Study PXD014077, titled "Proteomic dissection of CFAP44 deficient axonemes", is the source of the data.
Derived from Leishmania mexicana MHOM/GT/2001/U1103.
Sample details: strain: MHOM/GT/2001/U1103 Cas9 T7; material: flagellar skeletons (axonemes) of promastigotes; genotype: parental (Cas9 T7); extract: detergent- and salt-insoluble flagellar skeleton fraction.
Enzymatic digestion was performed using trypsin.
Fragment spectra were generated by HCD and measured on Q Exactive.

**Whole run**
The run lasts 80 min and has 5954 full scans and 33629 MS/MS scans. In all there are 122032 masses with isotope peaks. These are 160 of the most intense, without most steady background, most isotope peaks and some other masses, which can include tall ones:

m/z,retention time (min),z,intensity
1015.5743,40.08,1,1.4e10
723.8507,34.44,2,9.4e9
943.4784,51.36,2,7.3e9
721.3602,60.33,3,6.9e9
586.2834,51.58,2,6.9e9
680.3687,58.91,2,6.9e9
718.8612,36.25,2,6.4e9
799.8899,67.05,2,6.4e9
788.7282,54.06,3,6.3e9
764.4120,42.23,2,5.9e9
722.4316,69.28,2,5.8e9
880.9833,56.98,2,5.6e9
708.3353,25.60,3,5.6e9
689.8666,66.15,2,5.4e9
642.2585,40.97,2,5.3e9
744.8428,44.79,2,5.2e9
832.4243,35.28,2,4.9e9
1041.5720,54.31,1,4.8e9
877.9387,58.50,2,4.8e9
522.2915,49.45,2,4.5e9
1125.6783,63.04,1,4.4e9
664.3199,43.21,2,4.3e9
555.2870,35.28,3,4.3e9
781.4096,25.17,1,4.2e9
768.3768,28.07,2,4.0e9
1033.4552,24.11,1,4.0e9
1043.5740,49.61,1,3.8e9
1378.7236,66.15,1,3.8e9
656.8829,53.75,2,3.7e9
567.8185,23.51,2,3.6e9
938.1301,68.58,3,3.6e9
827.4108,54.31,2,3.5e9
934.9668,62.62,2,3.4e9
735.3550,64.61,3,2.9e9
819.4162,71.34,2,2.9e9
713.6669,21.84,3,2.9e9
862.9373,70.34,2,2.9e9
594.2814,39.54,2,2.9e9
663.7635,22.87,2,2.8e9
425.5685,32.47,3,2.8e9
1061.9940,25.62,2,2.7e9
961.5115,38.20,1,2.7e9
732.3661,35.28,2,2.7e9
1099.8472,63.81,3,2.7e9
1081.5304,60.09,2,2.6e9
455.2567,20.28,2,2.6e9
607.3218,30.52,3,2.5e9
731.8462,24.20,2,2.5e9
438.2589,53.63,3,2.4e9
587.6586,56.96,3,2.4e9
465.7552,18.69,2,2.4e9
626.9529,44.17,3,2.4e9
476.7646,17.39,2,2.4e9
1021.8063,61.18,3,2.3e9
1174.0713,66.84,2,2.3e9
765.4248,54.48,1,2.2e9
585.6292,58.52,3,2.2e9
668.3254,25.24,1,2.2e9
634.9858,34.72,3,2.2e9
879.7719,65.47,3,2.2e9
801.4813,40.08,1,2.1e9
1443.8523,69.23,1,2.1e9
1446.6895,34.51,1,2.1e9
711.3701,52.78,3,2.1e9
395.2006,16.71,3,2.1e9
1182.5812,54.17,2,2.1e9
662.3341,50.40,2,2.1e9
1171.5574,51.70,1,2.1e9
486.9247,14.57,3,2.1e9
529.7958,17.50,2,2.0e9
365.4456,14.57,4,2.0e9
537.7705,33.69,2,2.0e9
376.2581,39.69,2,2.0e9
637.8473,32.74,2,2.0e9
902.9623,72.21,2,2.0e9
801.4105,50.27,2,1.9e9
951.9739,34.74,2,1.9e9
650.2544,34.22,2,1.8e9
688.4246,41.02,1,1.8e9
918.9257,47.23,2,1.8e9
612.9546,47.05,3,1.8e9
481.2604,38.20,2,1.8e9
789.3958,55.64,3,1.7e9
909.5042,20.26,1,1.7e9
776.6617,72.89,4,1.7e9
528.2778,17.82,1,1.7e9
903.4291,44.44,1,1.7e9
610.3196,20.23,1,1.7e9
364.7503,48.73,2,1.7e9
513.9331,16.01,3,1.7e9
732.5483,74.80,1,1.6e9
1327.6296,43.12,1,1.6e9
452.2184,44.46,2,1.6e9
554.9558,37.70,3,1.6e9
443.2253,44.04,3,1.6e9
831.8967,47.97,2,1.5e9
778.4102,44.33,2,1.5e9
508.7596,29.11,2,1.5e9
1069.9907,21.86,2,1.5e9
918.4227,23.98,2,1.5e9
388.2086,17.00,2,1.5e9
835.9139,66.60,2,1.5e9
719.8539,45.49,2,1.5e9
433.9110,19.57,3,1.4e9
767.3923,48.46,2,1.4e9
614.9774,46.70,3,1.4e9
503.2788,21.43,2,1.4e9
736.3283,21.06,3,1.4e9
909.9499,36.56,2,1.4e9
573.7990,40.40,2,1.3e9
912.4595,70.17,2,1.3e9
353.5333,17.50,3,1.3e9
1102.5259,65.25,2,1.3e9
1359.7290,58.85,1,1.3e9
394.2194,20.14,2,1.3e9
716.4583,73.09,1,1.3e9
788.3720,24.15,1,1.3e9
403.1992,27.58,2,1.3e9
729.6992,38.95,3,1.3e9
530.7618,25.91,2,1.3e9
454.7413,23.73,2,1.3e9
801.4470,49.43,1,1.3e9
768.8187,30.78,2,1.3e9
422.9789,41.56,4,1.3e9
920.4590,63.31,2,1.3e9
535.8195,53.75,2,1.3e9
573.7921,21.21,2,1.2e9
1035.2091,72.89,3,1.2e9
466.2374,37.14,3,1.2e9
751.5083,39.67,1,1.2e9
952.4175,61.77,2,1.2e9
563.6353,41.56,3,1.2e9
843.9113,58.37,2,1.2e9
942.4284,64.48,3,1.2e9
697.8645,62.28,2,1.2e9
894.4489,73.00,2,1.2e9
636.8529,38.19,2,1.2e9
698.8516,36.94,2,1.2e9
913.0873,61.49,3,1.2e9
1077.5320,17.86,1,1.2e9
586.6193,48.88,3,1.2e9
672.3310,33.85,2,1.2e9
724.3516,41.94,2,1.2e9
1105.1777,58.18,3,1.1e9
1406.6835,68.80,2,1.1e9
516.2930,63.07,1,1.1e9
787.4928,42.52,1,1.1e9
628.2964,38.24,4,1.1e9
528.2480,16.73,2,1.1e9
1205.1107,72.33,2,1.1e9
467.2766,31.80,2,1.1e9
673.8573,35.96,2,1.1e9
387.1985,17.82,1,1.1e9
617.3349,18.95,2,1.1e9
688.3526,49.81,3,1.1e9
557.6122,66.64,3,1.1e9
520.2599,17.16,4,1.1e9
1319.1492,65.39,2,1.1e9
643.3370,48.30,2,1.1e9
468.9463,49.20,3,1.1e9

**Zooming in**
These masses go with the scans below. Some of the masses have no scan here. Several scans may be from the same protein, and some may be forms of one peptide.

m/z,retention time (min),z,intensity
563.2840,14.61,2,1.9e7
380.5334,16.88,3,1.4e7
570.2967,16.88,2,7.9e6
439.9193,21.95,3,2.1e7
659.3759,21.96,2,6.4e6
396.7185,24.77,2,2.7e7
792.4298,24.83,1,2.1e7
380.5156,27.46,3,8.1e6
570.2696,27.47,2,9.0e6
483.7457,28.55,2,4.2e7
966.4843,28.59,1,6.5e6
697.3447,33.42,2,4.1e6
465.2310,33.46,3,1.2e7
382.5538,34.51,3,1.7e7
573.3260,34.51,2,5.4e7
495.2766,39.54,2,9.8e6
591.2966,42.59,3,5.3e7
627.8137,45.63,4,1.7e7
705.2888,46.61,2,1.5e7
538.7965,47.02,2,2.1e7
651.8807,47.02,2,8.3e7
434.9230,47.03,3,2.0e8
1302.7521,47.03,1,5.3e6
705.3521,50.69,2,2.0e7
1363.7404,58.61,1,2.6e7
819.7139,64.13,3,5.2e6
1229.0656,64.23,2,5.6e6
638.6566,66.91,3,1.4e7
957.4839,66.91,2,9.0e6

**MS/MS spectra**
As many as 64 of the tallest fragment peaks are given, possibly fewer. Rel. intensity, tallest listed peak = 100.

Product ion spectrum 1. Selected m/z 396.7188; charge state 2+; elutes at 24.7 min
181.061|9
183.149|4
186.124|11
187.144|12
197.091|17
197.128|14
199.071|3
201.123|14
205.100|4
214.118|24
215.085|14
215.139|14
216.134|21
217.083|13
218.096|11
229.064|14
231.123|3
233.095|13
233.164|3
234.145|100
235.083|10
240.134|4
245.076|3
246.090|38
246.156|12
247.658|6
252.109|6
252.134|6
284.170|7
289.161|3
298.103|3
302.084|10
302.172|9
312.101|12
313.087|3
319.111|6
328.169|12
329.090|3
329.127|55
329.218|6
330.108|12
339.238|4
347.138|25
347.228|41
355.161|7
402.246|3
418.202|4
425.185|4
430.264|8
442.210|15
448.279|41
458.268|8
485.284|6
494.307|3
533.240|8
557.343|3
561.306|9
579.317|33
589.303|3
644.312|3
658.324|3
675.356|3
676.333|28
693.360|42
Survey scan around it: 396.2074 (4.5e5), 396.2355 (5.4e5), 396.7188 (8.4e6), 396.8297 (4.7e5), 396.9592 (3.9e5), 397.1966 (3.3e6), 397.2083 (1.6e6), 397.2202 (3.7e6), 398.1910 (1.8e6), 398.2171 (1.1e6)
Peak assignments:
234.145: y2 +SK
347.228: y3 +L
448.279: y4 +T
579.317: y5 +M
693.360: y6 +N
214.118: b2 +VN
216.134: y2-H2O
329.218: y3-H2O
430.264: y4-H2O
561.306: y5-H2O
676.333: y6-NH3
197.091: b2-NH3
186.124: a2
187.144: internal-TL-CO
197.128: internal-TL-H2O
201.123: internal-LS
205.100: internal-MT-CO
215.085: internal-MT-H2O
215.139: internal-TL
218.096: internal-NM-CO
233.095: internal-MT
246.090: internal-NM
302.172: internal-TLS
329.127: internal-NMT-H2O
347.138: internal-NMT
Call: VNMTLSK (prob. 99%)
From: Small ribosomal subunit protein uS4 (LMXM_07_0680, E9AL81)

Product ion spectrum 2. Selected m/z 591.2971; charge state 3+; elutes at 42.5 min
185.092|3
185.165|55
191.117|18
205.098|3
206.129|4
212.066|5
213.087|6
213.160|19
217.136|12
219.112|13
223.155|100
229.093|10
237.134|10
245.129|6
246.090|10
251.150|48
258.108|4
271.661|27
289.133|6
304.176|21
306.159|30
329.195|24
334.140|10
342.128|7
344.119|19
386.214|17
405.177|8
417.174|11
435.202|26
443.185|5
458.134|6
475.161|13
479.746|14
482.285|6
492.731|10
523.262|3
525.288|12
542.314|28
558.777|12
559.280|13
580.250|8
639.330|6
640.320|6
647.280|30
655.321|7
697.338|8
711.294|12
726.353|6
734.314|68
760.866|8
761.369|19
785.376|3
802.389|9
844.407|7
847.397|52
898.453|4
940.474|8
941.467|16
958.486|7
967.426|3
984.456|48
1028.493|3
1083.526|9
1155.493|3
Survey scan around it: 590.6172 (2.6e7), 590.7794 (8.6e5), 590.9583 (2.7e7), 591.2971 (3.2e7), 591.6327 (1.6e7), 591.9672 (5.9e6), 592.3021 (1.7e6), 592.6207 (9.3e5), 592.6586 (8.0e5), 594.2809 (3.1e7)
Peak assignments:
329.195: y3 +PGR
542.314: y5 +GR
271.661: y5++
958.486: y9
479.746: y9++
523.262: y10++ +S
558.777: y11++ +A
760.866: y15++
251.150: b2 +HI
655.321: b6
726.353: b7 +A
525.288: y5-NH3
640.320: y6-NH3
697.338: y7-NH3
844.407: y8-NH3
941.467: y9-NH3
1028.493: y10-NH3
304.176: b3-H2O
761.369: b15-H2O++
223.155: a2
258.108: internal-ADA
334.140: internal-FAD
405.177: internal-AFAD
417.174: internal-PFGN(deam)
559.280: y11++ isotope
Call: HIAFADASPFGN(deam)GRPGR via the M+1 peak (prob. 55%); something unlisted (prob. 45%)
From: Small ribosomal subunit protein uS4 (LMXM_07_0680, E9AL81), if the peptide is right

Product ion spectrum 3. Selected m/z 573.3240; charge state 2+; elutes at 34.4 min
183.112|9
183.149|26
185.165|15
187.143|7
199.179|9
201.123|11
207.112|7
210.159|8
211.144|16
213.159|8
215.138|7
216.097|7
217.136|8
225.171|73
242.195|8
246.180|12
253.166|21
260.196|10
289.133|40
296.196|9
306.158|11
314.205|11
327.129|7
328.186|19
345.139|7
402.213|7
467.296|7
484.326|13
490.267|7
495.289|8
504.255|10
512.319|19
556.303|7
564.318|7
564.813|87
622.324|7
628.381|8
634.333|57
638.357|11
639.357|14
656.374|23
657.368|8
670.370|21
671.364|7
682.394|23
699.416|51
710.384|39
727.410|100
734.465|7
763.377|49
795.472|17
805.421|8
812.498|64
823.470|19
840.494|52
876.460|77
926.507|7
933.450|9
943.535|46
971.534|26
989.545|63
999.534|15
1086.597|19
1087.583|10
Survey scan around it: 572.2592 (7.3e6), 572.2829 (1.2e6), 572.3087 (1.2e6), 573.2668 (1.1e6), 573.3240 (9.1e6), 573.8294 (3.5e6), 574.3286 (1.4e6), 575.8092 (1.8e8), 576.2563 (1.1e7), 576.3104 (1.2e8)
Peak assignments:
306.158: y2 +MR
634.333: y6
763.377: y7 +E
876.460: y8 +L
989.545: y9 +L
512.319: b4
656.374: b6 +GS
727.410: b7 +A
840.494: b8 +I
971.534: b9 +M
289.133: y2-NH3
402.213: y3-NH3
253.166: b2-NH3
495.289: b4-NH3
638.357: b6-H2O
710.384: b7-NH3
823.470: b8-NH3
242.195: a2
484.326: a4
628.381: a6
699.416: a7
812.498: a8
943.535: a9
564.318: precursor-H2O++
564.813: precursor-NH3++
216.097: internal-GSA
345.139: internal-EGSA
Call: RLLEGSAIMR (prob. 90%)
From: Small ribosomal subunit protein uS4 (LMXM_07_0680, E9AL81)

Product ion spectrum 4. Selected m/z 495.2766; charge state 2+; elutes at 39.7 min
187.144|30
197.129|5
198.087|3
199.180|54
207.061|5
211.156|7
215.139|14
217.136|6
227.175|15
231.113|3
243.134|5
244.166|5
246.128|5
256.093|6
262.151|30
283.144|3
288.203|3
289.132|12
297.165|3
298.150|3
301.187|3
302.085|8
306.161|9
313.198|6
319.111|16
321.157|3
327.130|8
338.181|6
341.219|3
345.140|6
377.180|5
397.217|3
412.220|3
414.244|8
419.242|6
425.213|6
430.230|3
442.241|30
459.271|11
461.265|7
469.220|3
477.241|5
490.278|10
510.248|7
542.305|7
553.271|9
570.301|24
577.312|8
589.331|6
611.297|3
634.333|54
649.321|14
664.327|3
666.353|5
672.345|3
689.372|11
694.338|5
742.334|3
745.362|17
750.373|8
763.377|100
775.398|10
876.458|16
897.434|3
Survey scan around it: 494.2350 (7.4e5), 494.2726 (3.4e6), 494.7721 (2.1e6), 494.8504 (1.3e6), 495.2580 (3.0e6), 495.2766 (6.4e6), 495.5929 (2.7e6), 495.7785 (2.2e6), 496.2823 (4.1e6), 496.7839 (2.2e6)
Relative to scan 3, this peptide measures about 156.09 Da lighter. Recurring here: scan 3's y2, y6, y7 and y8.
Peak assignments:
306.161: y2 +MR
419.242: y3 +I
490.278: y4 +A
577.312: y5 +S
634.333: y6 +G
763.377: y7 +E
876.458: y8 +L
227.175: b2 +LL
289.132: y2-NH3
745.362: y7-H2O
199.180: a2
215.139: internal-LE-CO
243.134: internal-LE
345.140: internal-EGSA
Call: LLEGSAIMR (prob. 99%)
From: Small ribosomal subunit protein uS4 (LMXM_07_0680, E9AL81)
Looks chimeric with: RVGEQFTGMFRR, 3+, precursor 495.26. Ions: b3 313.198, b4 442.241, b5 570.301, y5 666.353

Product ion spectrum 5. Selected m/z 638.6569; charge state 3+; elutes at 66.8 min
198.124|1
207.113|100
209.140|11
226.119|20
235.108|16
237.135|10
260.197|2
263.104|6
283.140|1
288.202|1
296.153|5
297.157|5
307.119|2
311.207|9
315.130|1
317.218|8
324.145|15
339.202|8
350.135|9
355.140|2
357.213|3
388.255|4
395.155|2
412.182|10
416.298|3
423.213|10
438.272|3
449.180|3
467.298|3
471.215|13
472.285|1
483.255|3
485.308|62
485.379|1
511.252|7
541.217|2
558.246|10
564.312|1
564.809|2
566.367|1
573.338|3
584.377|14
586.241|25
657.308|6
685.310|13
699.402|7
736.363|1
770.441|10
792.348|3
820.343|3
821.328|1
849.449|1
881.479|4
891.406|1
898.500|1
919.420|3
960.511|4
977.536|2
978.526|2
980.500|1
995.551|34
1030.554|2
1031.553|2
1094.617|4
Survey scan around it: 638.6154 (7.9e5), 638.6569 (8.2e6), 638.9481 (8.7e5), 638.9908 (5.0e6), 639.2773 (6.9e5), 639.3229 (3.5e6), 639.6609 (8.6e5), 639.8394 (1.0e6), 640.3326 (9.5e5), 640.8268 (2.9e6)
Peak assignments:
260.197: y2 +LK
317.218: y3 +G
388.255: y4 +A
485.308: y5 +P
584.377: y6 +V
699.402: y7 +D
770.441: y8 +A
898.500: y9 +Q
995.551: y10 +P
1094.617: y11 +V
235.108: b2 +SF
350.135: b3 +D
820.343: b6 +FWH
881.479: y9-NH3
977.536: y10-H2O
978.526: y10-NH3
207.113: a2
792.348: a6
198.124: internal-PQ-CO
209.140: internal-HV-CO
226.119: internal-PQ
237.135: internal-HV
263.104: internal-FD
296.153: internal-WH-CO
297.157: internal-PQA
315.130: internal-QAD
324.145: internal-WH
339.202: internal-PAGL
412.182: internal-PQAD
423.213: internal-WHV
449.180: internal-DFW
471.215: internal-FWH
511.252: internal-PQADV
586.241: internal-DFWH
Call: SFDFWHVPQADVPAGLK (prob. 99%)
From: Uncharacterized protein (LMXM_29_1040, E9B0N3)

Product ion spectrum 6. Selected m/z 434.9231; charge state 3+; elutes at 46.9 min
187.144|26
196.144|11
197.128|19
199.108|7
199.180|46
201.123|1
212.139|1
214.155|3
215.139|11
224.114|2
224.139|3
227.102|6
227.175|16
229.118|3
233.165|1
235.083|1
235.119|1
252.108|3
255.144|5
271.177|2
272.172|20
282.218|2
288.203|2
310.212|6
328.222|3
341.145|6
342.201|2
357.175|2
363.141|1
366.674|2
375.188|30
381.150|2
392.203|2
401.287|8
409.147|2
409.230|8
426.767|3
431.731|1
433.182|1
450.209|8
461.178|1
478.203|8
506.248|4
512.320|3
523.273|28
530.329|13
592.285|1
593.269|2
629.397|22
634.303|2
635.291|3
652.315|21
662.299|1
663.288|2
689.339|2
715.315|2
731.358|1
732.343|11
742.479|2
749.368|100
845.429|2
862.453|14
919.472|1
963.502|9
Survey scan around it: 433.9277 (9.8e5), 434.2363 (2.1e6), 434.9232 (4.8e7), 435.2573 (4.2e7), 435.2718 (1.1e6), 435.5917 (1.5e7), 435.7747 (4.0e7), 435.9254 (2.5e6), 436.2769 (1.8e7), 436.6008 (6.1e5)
Peak assignments:
272.172: y2 +PR
409.230: y3 +H
523.273: y4 +N
652.315: y5 +E
749.368: y6 +P
375.188: y6++
862.453: y7 +L
431.731: y7++
963.502: y8 +T
227.175: b2 +LL
255.144: y2-NH3
392.203: y3-NH3
506.248: y4-NH3
634.303: y5-H2O
635.291: y5-NH3
731.358: y6-H2O
732.343: y6-NH3
366.674: y6-NH3++
845.429: y7-NH3
199.180: a2
187.144: internal-LT-CO
197.128: internal-LT-H2O
199.108: internal-PE-CO
215.139: internal-LT
224.114: internal-NH-CO
227.102: internal-PE
235.119: internal-HP
252.108: internal-NH
310.212: internal-LLT-H2O
328.222: internal-LLT
341.145: internal-PEN
363.141: internal-ENH-H2O
381.150: internal-ENH
478.203: internal-PENH
Call: LLLTLPENHPR (prob. 99%)
From: Small ribosomal subunit protein uS4 (LMXM_07_0680, E9AL81)
Looks chimeric with: QIVELLR, 2+, precursor 435.77. Ions: y2 288.203, y3 401.287, y4 530.329, y5 629.397, y6 742.479

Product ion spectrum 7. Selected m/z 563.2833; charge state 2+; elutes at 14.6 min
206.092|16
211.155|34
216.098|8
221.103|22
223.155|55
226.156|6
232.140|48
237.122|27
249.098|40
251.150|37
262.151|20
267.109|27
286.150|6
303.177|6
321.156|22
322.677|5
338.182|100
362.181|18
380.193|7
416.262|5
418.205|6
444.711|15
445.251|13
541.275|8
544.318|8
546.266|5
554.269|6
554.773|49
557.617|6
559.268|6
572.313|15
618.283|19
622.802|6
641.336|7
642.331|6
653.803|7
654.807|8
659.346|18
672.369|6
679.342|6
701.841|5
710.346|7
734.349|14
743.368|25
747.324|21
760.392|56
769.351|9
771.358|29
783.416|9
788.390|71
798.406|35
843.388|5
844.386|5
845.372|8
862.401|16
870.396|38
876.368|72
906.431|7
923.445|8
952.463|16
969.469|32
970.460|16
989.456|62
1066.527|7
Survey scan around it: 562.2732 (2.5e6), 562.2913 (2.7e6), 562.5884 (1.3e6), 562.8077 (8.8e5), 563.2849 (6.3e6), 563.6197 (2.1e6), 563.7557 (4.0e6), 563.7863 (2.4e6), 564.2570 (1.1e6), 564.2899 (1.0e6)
Peak assignments:
338.182: y2 +YR
769.351: y6
870.396: y7 +T
969.469: y8 +V
572.313: b5
659.346: b6 +S
788.390: b7 +E
321.156: y2-NH3
641.336: b6-H2O
642.331: b6-NH3
771.358: b7-NH3
544.318: a5
760.392: a7
554.773: precursor-NH3++
Call: RVTSQSEYR (prob. 90%)
From: Uncharacterized protein (LMXM_29_1040, E9B0N3)

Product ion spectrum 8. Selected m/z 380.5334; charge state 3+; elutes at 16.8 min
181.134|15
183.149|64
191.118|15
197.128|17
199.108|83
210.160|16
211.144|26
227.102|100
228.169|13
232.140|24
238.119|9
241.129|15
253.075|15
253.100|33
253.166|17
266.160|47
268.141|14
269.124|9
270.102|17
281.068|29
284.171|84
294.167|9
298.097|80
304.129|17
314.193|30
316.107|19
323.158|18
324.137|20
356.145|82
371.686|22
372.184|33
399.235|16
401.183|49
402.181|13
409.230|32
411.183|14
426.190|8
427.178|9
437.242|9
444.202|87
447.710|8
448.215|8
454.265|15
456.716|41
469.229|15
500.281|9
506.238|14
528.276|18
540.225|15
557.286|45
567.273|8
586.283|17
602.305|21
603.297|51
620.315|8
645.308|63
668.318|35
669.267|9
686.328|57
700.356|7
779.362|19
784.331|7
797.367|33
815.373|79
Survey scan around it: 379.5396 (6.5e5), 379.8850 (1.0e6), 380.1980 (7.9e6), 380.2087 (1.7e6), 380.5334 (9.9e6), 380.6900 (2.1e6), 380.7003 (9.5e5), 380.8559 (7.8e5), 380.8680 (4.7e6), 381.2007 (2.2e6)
Peak assignments:
284.171: y2 +HK
444.202: y3 +C(cam)
557.286: y4 +L
686.328: y5 +E
815.373: y6 +E
456.716: y7++ +P
228.169: b2 +KV
454.265: b4 +PE
266.160: y2-H2O
426.190: y3-H2O
427.178: y3-NH3
668.318: y5-H2O
797.367: y6-H2O
447.710: y7-H2O++
210.160: b2-H2O
211.144: b2-NH3
437.242: b4-NH3
356.145: internal-PEE
411.183: internal-LC(cam)H
469.229: internal-PEEL
540.225: internal-ELC(cam)H
448.215: y7-H2O++ isotope
Call: KVPEELC(cam)HK (prob. 99%)
From: Uncharacterized protein (LMXM_29_1040, E9B0N3)

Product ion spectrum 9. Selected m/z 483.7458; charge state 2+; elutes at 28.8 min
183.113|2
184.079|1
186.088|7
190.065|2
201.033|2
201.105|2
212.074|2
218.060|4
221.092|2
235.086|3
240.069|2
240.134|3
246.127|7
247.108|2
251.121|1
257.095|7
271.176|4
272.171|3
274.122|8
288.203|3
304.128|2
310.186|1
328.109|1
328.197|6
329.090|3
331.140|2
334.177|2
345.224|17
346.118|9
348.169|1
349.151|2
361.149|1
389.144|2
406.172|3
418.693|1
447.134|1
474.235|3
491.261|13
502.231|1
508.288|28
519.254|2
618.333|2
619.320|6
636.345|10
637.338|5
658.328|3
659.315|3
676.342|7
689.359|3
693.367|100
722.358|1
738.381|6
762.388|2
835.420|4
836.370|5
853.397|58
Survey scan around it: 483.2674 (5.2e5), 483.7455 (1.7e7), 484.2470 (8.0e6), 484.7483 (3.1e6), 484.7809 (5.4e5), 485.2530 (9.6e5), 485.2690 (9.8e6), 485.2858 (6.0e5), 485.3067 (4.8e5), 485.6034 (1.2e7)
Peak assignments:
288.203: y2 +LR
345.224: y3 +G
508.288: y4 +Y
636.345: y5 +Q
693.367: y6 +G
853.397: y7 +C(cam)
274.122: b2 +LC(cam)
331.140: b3 +G
271.176: y2-NH3
328.197: y3-NH3
491.261: y4-NH3
619.320: y5-NH3
676.342: y6-NH3
836.370: y7-NH3
418.693: y7-NH3++
246.127: a2
186.088: internal-GQ
190.065: internal-C(cam)G-CO
218.060: internal-C(cam)G
221.092: internal-YG
334.177: internal-YGL
346.118: internal-C(cam)GQ
349.151: internal-GQY
406.172: internal-GQYG
Call: LC(cam)GQYGLR (prob. 99%)
From: Small ribosomal subunit protein uS4 (LMXM_07_0680, E9AL81)

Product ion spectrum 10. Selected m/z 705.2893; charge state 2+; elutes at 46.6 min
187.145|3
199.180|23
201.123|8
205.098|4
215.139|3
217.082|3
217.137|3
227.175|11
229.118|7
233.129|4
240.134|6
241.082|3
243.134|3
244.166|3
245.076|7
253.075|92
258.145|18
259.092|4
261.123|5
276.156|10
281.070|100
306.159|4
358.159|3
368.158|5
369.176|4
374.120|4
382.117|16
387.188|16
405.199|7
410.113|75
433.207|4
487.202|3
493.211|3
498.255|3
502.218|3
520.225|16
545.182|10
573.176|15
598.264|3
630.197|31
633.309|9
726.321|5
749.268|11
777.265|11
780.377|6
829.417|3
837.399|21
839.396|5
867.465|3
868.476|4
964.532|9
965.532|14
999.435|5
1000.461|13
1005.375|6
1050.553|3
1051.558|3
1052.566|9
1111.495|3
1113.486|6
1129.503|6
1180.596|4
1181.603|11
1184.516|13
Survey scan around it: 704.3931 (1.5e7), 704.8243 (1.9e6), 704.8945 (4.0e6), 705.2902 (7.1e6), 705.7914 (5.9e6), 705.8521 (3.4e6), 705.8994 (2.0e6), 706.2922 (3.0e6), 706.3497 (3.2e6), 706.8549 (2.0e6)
Peak assignments:
276.156: y2 +EK
405.199: y3 +E
520.225: y4 +D
633.309: y5 +L
780.377: y6 +F
837.399: y7 +G
1000.461: y8 +Y
1129.503: y9 +E
281.070: b2 +C(pyrocam)H
410.113: b3 +E
573.176: b4 +Y
630.197: b5 +G
777.265: b6 +F
1005.375: b8 +LD
258.145: y2-H2O
387.188: y3-H2O
502.218: y4-H2O
1111.495: y9-H2O
253.075: a2
382.117: a3
545.182: a4
749.268: a6
201.123: internal-LD-CO
205.098: internal-GF
217.082: internal-DE-CO
229.118: internal-LD
241.082: internal-EE-H2O
245.076: internal-DE
259.092: internal-EE
358.159: internal-LDE
368.158: internal-YGF
374.120: internal-DEE
433.207: internal-GFLD
487.202: internal-LDEE
Call: C(pyrocam)HEYGFLDEEK (prob. 75%); something unlisted (prob. 25%)
From: Small ribosomal subunit protein uS4 (LMXM_07_0680, E9AL81), if the peptide is right

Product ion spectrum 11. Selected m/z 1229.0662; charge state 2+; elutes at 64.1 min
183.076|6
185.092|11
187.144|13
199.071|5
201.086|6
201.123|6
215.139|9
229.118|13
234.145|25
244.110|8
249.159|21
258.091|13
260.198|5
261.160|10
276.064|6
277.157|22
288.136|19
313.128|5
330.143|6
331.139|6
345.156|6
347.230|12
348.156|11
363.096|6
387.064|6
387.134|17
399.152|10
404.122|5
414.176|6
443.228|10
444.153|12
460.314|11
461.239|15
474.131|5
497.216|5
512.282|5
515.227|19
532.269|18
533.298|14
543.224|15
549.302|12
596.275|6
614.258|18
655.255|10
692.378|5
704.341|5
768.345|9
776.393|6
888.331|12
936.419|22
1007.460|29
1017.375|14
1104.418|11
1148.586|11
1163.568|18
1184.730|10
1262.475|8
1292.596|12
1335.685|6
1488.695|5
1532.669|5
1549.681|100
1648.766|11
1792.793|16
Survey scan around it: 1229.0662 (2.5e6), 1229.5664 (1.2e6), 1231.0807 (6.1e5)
Peak assignments:
260.198: y2 +LK
533.298: y4 +SW
776.393: y6 +NE
936.419: y7 +C(cam)
1007.460: y8 +A
1163.568: y10 +GV
1292.596: y11 +E
1549.681: y13 +PC(cam)
1648.766: y14 +V
1792.793: y16 +GS
277.157: b2 +IY
1532.669: y13-NH3
461.239: b4-H2O
704.341: b6-H2O
249.159: a2
313.128: internal-WGS-H2O
331.139: internal-WGS
345.156: internal-TWG
387.134: internal-PC(cam)E
404.122: internal-C(cam)NE
444.153: internal-PC(cam)EG
543.224: internal-PC(cam)EGV
614.258: internal-PC(cam)EGVA
Call: IYTTWGSVPC(cam)EGVAC(cam)NESWLK (prob. 98%)
From: Uncharacterized protein (LMXM_29_1040, E9B0N3)

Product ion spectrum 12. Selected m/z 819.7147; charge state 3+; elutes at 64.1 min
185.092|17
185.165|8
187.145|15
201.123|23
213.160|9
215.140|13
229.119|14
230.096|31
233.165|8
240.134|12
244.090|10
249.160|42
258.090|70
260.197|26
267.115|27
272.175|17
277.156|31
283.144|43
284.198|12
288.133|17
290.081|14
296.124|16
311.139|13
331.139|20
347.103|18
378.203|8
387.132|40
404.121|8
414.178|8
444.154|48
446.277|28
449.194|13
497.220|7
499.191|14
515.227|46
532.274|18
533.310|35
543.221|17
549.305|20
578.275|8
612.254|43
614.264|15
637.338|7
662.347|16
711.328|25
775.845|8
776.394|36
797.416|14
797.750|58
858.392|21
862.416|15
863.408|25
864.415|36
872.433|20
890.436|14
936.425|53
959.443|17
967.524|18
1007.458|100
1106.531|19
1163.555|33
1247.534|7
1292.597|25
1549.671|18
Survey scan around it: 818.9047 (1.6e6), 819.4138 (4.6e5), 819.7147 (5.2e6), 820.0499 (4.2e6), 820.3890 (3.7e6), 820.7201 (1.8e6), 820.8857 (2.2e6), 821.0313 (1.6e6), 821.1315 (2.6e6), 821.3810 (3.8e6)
The same neutral mass as scan 11, at another charge and at about the same time. Recurring here: scan 11's y2, y4, y6, y7, y8, y10, y11 and y13.
Peak assignments:
260.197: y2 +LK
446.277: y3 +W
533.310: y4 +S
662.347: y5 +E
776.394: y6 +N
936.425: y7 +C(cam)
1007.458: y8 +A
1106.531: y9 +V
1163.555: y10 +G
1292.597: y11 +E
1549.671: y13 +PC(cam)
277.156: b2 +IY
378.203: b3 +T
890.436: b8-H2O
249.160: a2
331.139: internal-WGS
347.103: internal-C(cam)EG
387.132: internal-PC(cam)E
404.121: internal-C(cam)NE
444.154: internal-PC(cam)EG
543.221: internal-PC(cam)EGV
614.264: internal-PC(cam)EGVA
Call: IYTTWGSVPC(cam)EGVAC(cam)NESWLK (prob. 99%)
From: Uncharacterized protein (LMXM_29_1040, E9B0N3)

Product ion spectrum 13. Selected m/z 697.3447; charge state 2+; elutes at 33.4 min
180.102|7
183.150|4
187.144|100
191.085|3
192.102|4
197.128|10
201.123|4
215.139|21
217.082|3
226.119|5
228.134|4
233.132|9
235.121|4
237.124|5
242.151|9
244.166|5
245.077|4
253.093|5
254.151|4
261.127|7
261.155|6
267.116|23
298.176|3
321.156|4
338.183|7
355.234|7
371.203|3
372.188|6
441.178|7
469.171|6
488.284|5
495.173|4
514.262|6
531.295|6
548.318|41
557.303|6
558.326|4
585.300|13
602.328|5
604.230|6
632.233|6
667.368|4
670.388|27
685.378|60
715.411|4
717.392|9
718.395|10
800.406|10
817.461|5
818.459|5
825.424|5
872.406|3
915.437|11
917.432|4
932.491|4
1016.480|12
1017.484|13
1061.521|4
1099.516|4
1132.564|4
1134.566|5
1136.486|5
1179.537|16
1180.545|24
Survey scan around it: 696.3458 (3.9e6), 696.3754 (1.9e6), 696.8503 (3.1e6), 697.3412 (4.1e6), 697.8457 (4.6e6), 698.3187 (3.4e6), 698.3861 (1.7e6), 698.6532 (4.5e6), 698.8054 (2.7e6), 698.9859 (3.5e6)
Peak assignments:
338.183: y2 +YR
548.318: y4 +PL
685.378: y5 +H
800.406: y6 +D
915.437: y7 +D
1016.480: y8 +T
1179.537: y9 +Y
215.139: b2 +TI
321.156: y2-NH3
531.295: y4-NH3
197.128: b2-H2O
187.144: a2
217.082: internal-TD
235.121: internal-HP
253.093: internal-DH
469.171: internal-TDDH
495.173: internal-YTDD
1017.484: y8 isotope
Call: TIYTDDHPLYR (prob. 99%)
From: Uncharacterized protein (LMXM_29_1040, E9B0N3)

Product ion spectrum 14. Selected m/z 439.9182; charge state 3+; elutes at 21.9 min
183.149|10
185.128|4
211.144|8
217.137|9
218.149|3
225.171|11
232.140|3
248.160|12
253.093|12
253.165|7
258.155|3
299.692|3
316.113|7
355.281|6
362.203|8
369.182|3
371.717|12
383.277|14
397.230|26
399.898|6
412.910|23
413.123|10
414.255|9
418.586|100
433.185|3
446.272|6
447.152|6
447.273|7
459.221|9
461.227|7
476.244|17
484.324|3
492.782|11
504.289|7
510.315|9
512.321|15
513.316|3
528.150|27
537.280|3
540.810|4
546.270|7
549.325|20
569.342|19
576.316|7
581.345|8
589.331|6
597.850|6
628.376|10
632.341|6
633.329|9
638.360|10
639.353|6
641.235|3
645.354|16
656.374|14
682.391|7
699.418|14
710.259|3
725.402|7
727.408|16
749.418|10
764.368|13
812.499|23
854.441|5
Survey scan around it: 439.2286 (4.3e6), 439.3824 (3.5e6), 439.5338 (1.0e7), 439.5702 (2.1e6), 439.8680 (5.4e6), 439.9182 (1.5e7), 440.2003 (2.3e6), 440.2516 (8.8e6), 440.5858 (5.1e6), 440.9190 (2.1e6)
Relative to scan 3, the neutral mass is about 172.10 Da heavier. The peaks in common include scan 3's b4, b6 and b7.
Peak assignments:
749.418: y6
383.277: b3 +RLL
512.321: b4 +E
569.342: b5 +G
656.374: b6 +S
727.408: b7 +A
414.255: y3-CH4SO
461.227: y3-NH3
645.354: y5-NH3
253.165: b2-NH3
638.360: b6-H2O
639.353: b6-NH3
355.281: a3
484.324: a4
628.376: a6
699.418: a7
418.586: precursor-CH4SO+++
Call: RLLEGSAIM(ox)RR (prob. 98%)
From: Small ribosomal subunit protein uS4 (LMXM_07_0680, E9AL81)

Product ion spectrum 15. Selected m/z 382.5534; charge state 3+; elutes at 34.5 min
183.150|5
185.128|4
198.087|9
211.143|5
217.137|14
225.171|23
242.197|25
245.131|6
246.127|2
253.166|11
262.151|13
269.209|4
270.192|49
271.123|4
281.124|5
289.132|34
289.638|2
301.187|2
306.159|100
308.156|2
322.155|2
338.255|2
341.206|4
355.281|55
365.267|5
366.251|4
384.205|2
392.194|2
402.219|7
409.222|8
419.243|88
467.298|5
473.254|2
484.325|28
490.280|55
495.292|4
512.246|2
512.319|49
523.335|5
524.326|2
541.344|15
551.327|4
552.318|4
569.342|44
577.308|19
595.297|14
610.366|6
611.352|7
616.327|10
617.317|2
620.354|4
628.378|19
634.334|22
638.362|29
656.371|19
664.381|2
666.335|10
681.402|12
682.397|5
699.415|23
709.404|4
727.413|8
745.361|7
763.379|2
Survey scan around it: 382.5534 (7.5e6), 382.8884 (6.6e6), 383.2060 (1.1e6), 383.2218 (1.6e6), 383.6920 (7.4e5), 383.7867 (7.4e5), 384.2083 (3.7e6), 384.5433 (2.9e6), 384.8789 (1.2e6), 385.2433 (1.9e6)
The same neutral mass as scan 3, in a different charge state and at about the same time. The peaks in common include that scan's b4, b6, b7, y2, y6 and y7.
Peak assignments:
306.159: y2 +MR
419.243: y3 +I
490.280: y4 +A
577.308: y5 +S
634.334: y6 +G
763.379: y7 +E
270.192: b2 +RL
512.319: b4 +LE
569.342: b5 +G
656.371: b6 +S
727.413: b7 +A
289.132: y2-NH3
402.219: y3-NH3
473.254: y4-NH3
616.327: y6-H2O
745.361: y7-H2O
253.166: b2-NH3
365.267: b3-H2O
366.251: b3-NH3
495.292: b4-NH3
551.327: b5-H2O
552.318: b5-NH3
638.362: b6-H2O
709.404: b7-H2O
242.197: a2
355.281: a3
484.325: a4
541.344: a5
628.378: a6
699.415: a7
185.128: internal-AI
217.137: internal-IM-CO
245.131: internal-IM
Call: RLLEGSAIMR (prob. 99%)
From: Small ribosomal subunit protein uS4 (LMXM_07_0680, E9AL81)

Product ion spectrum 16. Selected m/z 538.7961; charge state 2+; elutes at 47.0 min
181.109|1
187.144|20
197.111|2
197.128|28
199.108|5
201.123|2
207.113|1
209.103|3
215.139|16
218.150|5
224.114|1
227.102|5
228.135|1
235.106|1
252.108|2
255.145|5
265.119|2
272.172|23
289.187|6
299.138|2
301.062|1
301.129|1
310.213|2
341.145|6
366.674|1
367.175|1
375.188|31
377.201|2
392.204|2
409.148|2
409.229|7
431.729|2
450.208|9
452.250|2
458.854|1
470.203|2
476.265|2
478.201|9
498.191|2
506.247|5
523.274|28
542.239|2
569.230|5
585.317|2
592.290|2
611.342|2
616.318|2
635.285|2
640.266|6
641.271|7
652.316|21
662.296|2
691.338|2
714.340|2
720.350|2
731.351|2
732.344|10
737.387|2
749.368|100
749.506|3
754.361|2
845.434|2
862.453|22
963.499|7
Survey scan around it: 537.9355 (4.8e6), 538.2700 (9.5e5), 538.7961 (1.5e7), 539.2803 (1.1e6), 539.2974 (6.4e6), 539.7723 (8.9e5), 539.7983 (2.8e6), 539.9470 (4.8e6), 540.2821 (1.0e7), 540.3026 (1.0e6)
Against scan 6, this peptide measures about 226.17 Da lighter. The two peak together, so the shorter may have broken off the longer in the ion source. Shared peaks include that scan's y3, y4, y5, y6, y6++, y7, y7++ and y8.
Peak assignments:
272.172: y2 +PR
409.229: y3 +H
523.274: y4 +N
652.316: y5 +E
749.368: y6 +P
375.188: y6++
862.453: y7 +L
431.729: y7++
963.499: y8 +T
215.139: b2 +LT
255.145: y2-NH3
392.204: y3-NH3
506.247: y4-NH3
635.285: y5-NH3
732.344: y6-NH3
366.674: y6-NH3++
845.434: y7-NH3
197.128: b2-H2O
310.213: b3-H2O
187.144: a2
199.108: internal-PE-CO
224.114: internal-NH-CO
227.102: internal-PE
252.108: internal-NH
341.145: internal-PEN
478.201: internal-PENH
Call: LTLPENHPR (prob. 99%)
From: Small ribosomal subunit protein uS4 (LMXM_07_0680, E9AL81)

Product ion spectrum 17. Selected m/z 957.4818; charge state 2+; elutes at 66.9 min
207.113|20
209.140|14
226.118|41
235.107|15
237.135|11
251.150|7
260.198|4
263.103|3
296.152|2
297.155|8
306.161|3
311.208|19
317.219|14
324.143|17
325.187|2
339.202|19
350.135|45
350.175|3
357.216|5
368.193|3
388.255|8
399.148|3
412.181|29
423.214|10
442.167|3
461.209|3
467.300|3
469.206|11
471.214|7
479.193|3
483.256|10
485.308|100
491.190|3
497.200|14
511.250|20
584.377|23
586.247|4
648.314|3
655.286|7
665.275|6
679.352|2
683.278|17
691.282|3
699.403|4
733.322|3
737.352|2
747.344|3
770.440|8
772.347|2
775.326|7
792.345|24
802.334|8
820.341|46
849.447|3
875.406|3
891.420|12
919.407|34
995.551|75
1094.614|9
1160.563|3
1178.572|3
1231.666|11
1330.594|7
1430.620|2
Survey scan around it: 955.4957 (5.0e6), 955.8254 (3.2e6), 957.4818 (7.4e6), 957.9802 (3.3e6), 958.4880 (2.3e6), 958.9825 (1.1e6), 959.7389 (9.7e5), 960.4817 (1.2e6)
Same neutral mass as scan 5, in a different charge state and at about the same time. Recurring here: scan 5's y3, y4, y5, y6, y7, y8, y10 and y11.
Peak assignments:
260.198: y2 +LK
317.219: y3 +G
388.255: y4 +A
485.308: y5 +P
584.377: y6 +V
699.403: y7 +D
770.440: y8 +A
995.551: y10 +PQ
1094.614: y11 +V
1231.666: y12 +H
235.107: b2 +SF
350.135: b3 +D
497.200: b4 +F
683.278: b5 +W
820.341: b6 +H
919.407: b7 +V
1330.594: b11
479.193: b4-H2O
665.275: b5-H2O
802.334: b6-H2O
207.113: a2
469.206: a4
655.286: a5
792.345: a6
891.420: a7
209.140: internal-HV-CO
226.118: internal-PQ
237.135: internal-HV
263.103: internal-FD
296.152: internal-WH-CO
297.155: internal-PQA
324.143: internal-WH
325.187: internal-VPQ
339.202: internal-PAGL
412.181: internal-PQAD
423.214: internal-WHV
471.214: internal-FWH
511.250: internal-PQADV
Call: SFDFWHVPQADVPAGLK (prob. 99%)
From: Uncharacterized protein (LMXM_29_1040, E9B0N3)

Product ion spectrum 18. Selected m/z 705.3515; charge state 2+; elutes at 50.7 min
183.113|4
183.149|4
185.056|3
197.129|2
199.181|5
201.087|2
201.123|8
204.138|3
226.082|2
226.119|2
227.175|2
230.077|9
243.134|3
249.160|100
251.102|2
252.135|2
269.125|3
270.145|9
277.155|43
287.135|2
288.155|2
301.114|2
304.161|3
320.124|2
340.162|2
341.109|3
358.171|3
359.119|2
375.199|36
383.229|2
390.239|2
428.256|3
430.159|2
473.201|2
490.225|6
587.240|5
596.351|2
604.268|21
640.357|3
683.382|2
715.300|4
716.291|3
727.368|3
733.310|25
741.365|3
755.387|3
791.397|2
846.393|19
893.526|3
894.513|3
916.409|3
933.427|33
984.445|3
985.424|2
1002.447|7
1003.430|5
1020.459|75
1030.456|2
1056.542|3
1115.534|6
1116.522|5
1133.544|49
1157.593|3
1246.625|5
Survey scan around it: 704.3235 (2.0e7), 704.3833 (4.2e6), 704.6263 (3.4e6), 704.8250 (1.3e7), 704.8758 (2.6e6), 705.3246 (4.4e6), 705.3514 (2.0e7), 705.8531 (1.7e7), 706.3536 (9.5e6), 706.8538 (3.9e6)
Peak assignments:
304.161: y2 +ER
375.199: y3 +A
490.225: y4 +D
604.268: y5 +N
733.310: y6 +E
846.393: y7 +L
933.427: y8 +S
1020.459: y9 +S
1133.544: y10 +L
1246.625: y11 +L
277.155: b2 +YL
390.239: b3 +L
287.135: y2-NH3
358.171: y3-NH3
473.201: y4-NH3
587.240: y5-NH3
715.300: y6-H2O
716.291: y6-NH3
916.409: y8-NH3
1002.447: y9-H2O
1003.430: y9-NH3
1115.534: y10-H2O
1116.522: y10-NH3
249.160: a2
183.113: internal-LS-H2O
199.181: internal-LL-CO
201.087: internal-AE
201.123: internal-LS
227.175: internal-LL
230.077: internal-ND
243.134: internal-LE
270.145: internal-LSS-H2O
288.155: internal-LSS
301.114: internal-NDA
341.109: internal-END-H2O
359.119: internal-END
430.159: internal-ENDA
Call: YLLSSLENDAER (prob. 99%)
From: Uncharacterized protein (LMXM_29_1040, E9B0N3)

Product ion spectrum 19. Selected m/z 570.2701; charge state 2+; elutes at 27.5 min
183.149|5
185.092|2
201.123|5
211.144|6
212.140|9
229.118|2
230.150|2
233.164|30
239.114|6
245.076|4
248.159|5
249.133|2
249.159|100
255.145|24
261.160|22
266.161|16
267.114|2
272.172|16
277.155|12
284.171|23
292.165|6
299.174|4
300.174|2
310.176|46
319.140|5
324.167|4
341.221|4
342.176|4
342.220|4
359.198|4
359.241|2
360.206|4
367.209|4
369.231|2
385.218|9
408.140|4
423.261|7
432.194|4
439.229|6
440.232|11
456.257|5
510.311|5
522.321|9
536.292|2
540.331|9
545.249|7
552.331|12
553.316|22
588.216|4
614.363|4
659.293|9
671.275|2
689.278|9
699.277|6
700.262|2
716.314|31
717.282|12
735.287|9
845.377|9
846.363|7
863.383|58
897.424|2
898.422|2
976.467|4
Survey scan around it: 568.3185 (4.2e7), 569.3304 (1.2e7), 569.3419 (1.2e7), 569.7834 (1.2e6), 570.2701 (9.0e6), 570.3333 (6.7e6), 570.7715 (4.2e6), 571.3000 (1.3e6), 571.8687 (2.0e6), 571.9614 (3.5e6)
Peak assignments:
284.171: y2 +HK
385.218: y3 +T
545.249: y4 +C(cam)
659.293: y5 +N
716.314: y6 +G
863.383: y7 +F
432.194: y7++
976.467: y8 +I
277.155: b2 +YI
266.161: y2-H2O
367.209: y3-H2O
845.377: y7-H2O
846.363: y7-NH3
249.159: a2
233.164: internal-IF-CO
239.114: internal-TH
261.160: internal-IF
319.140: internal-FGN
Call: YIFGNC(cam)THK (prob. 99%)
From: Uncharacterized protein (LMXM_29_1040, E9B0N3)

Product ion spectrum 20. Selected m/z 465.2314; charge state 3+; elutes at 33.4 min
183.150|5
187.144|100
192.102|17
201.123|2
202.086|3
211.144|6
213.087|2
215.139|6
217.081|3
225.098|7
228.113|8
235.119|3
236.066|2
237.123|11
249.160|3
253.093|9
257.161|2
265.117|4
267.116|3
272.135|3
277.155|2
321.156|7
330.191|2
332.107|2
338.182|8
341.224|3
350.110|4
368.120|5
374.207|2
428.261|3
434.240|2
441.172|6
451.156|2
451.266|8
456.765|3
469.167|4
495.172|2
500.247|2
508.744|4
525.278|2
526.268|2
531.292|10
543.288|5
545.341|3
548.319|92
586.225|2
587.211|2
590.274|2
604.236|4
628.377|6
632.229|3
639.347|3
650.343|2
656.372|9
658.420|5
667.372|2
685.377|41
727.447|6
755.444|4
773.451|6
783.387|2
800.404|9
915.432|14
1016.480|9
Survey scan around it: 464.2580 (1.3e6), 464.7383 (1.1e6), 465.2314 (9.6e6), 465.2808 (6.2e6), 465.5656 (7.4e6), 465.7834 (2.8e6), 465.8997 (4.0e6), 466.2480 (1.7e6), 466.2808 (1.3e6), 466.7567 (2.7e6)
The same neutral mass as scan 13, at another charge and at about the same time. Recurring here: that scan's b2, y2, y4, y5, y6, y7 and y8.
Peak assignments:
338.182: y2 +YR
451.266: y3 +L
548.319: y4 +P
685.377: y5 +H
800.404: y6 +D
915.432: y7 +D
1016.480: y8 +T
508.744: y8++
590.274: y9++ +Y
215.139: b2 +TI
321.156: y2-NH3
434.240: y3-NH3
531.292: y4-NH3
187.144: a2
183.150: internal-PL-CO
211.144: internal-PL
217.081: internal-TD
225.098: internal-DH-CO
235.119: internal-HP
237.123: internal-YT-CO
249.160: internal-IY-CO
253.093: internal-DH
265.117: internal-YT
277.155: internal-IY
332.107: internal-TDD
368.120: internal-DDH
374.207: internal-PLY
469.167: internal-TDDH
495.172: internal-YTDD
Call: TIYTDDHPLYR (prob. 99%)
From: Uncharacterized protein (LMXM_29_1040, E9B0N3)
Looks chimeric with: RDLASLVR, 2+, precursor 465.28. Ions: b2 272.135, b5 543.288, y5 545.341, b6 656.372, y6 658.420, b7 755.444, y7 773.451

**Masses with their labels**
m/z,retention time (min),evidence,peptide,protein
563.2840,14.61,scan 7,RVTSQSEYR,Uncharacterized protein (E9B0N3)
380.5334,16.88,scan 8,KVPEELC(cam)HK,Uncharacterized protein (E9B0N3)
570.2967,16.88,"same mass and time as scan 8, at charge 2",KVPEELC(cam)HK,Uncharacterized protein (E9B0N3)
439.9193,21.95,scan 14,RLLEGSAIM(ox)RR,Small ribosomal subunit protein uS4 (E9AL81)
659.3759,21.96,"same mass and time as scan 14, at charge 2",RLLEGSAIM(ox)RR,Small ribosomal subunit protein uS4 (E9AL81)
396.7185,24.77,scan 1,VNMTLSK,Small ribosomal subunit protein uS4 (E9AL81)
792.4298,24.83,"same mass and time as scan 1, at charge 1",VNMTLSK,Small ribosomal subunit protein uS4 (E9AL81)
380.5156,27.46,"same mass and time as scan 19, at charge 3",YIFGNC(cam)THK,Uncharacterized protein (E9B0N3)
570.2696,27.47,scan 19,YIFGNC(cam)THK,Uncharacterized protein (E9B0N3)
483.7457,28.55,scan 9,LC(cam)GQYGLR,Small ribosomal subunit protein uS4 (E9AL81)
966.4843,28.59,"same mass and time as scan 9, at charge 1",LC(cam)GQYGLR,Small ribosomal subunit protein uS4 (E9AL81)
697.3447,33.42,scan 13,TIYTDDHPLYR,Uncharacterized protein (E9B0N3)
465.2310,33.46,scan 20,TIYTDDHPLYR,Uncharacterized protein (E9B0N3)
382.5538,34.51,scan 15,RLLEGSAIMR,Small ribosomal subunit protein uS4 (E9AL81)
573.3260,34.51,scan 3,RLLEGSAIMR,Small ribosomal subunit protein uS4 (E9AL81)
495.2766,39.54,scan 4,LLEGSAIMR,Small ribosomal subunit protein uS4 (E9AL81)
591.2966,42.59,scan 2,HIAFADASPFGN(deam)GRPGR via the M+1 peak (uncertain),"Small ribosomal subunit protein uS4 (E9AL81), if the peptide is right"
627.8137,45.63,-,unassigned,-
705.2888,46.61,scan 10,C(pyrocam)HEYGFLDEEK (uncertain),"Small ribosomal subunit protein uS4 (E9AL81), if the peptide is right"
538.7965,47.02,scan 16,LTLPENHPR,Small ribosomal subunit protein uS4 (E9AL81)
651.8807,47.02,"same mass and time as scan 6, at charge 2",LLLTLPENHPR,Small ribosomal subunit protein uS4 (E9AL81)
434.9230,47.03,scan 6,LLLTLPENHPR,Small ribosomal subunit protein uS4 (E9AL81)
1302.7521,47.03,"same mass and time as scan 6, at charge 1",LLLTLPENHPR,Small ribosomal subunit protein uS4 (E9AL81)
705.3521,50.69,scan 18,YLLSSLENDAER,Uncharacterized protein (E9B0N3)
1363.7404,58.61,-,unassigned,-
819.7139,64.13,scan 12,IYTTWGSVPC(cam)EGVAC(cam)NESWLK,Uncharacterized protein (E9B0N3)
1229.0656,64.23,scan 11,IYTTWGSVPC(cam)EGVAC(cam)NESWLK,Uncharacterized protein (E9B0N3)
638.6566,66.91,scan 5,SFDFWHVPQADVPAGLK,Uncharacterized protein (E9B0N3)
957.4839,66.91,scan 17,SFDFWHVPQADVPAGLK,Uncharacterized protein (E9B0N3)

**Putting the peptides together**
- Scans 1, 3, 4, 6, 9, 14, 15 and 16: 7 peptides of Small ribosomal subunit protein uS4 (LMXM_07_0680, E9AL81). These scans cover residues 29-36, 44-50 and 57-78 of its 189 residues. Scans 2 and 10 may belong here too.
- Scans 5, 7, 8, 11, 12, 13, 17, 18, 19 and 20: 7 peptides of Uncharacterized protein (LMXM_29_1040, E9B0N3). These scans cover residues 36-82, 89-100, 127-146 and 211-219 of its 250 residues.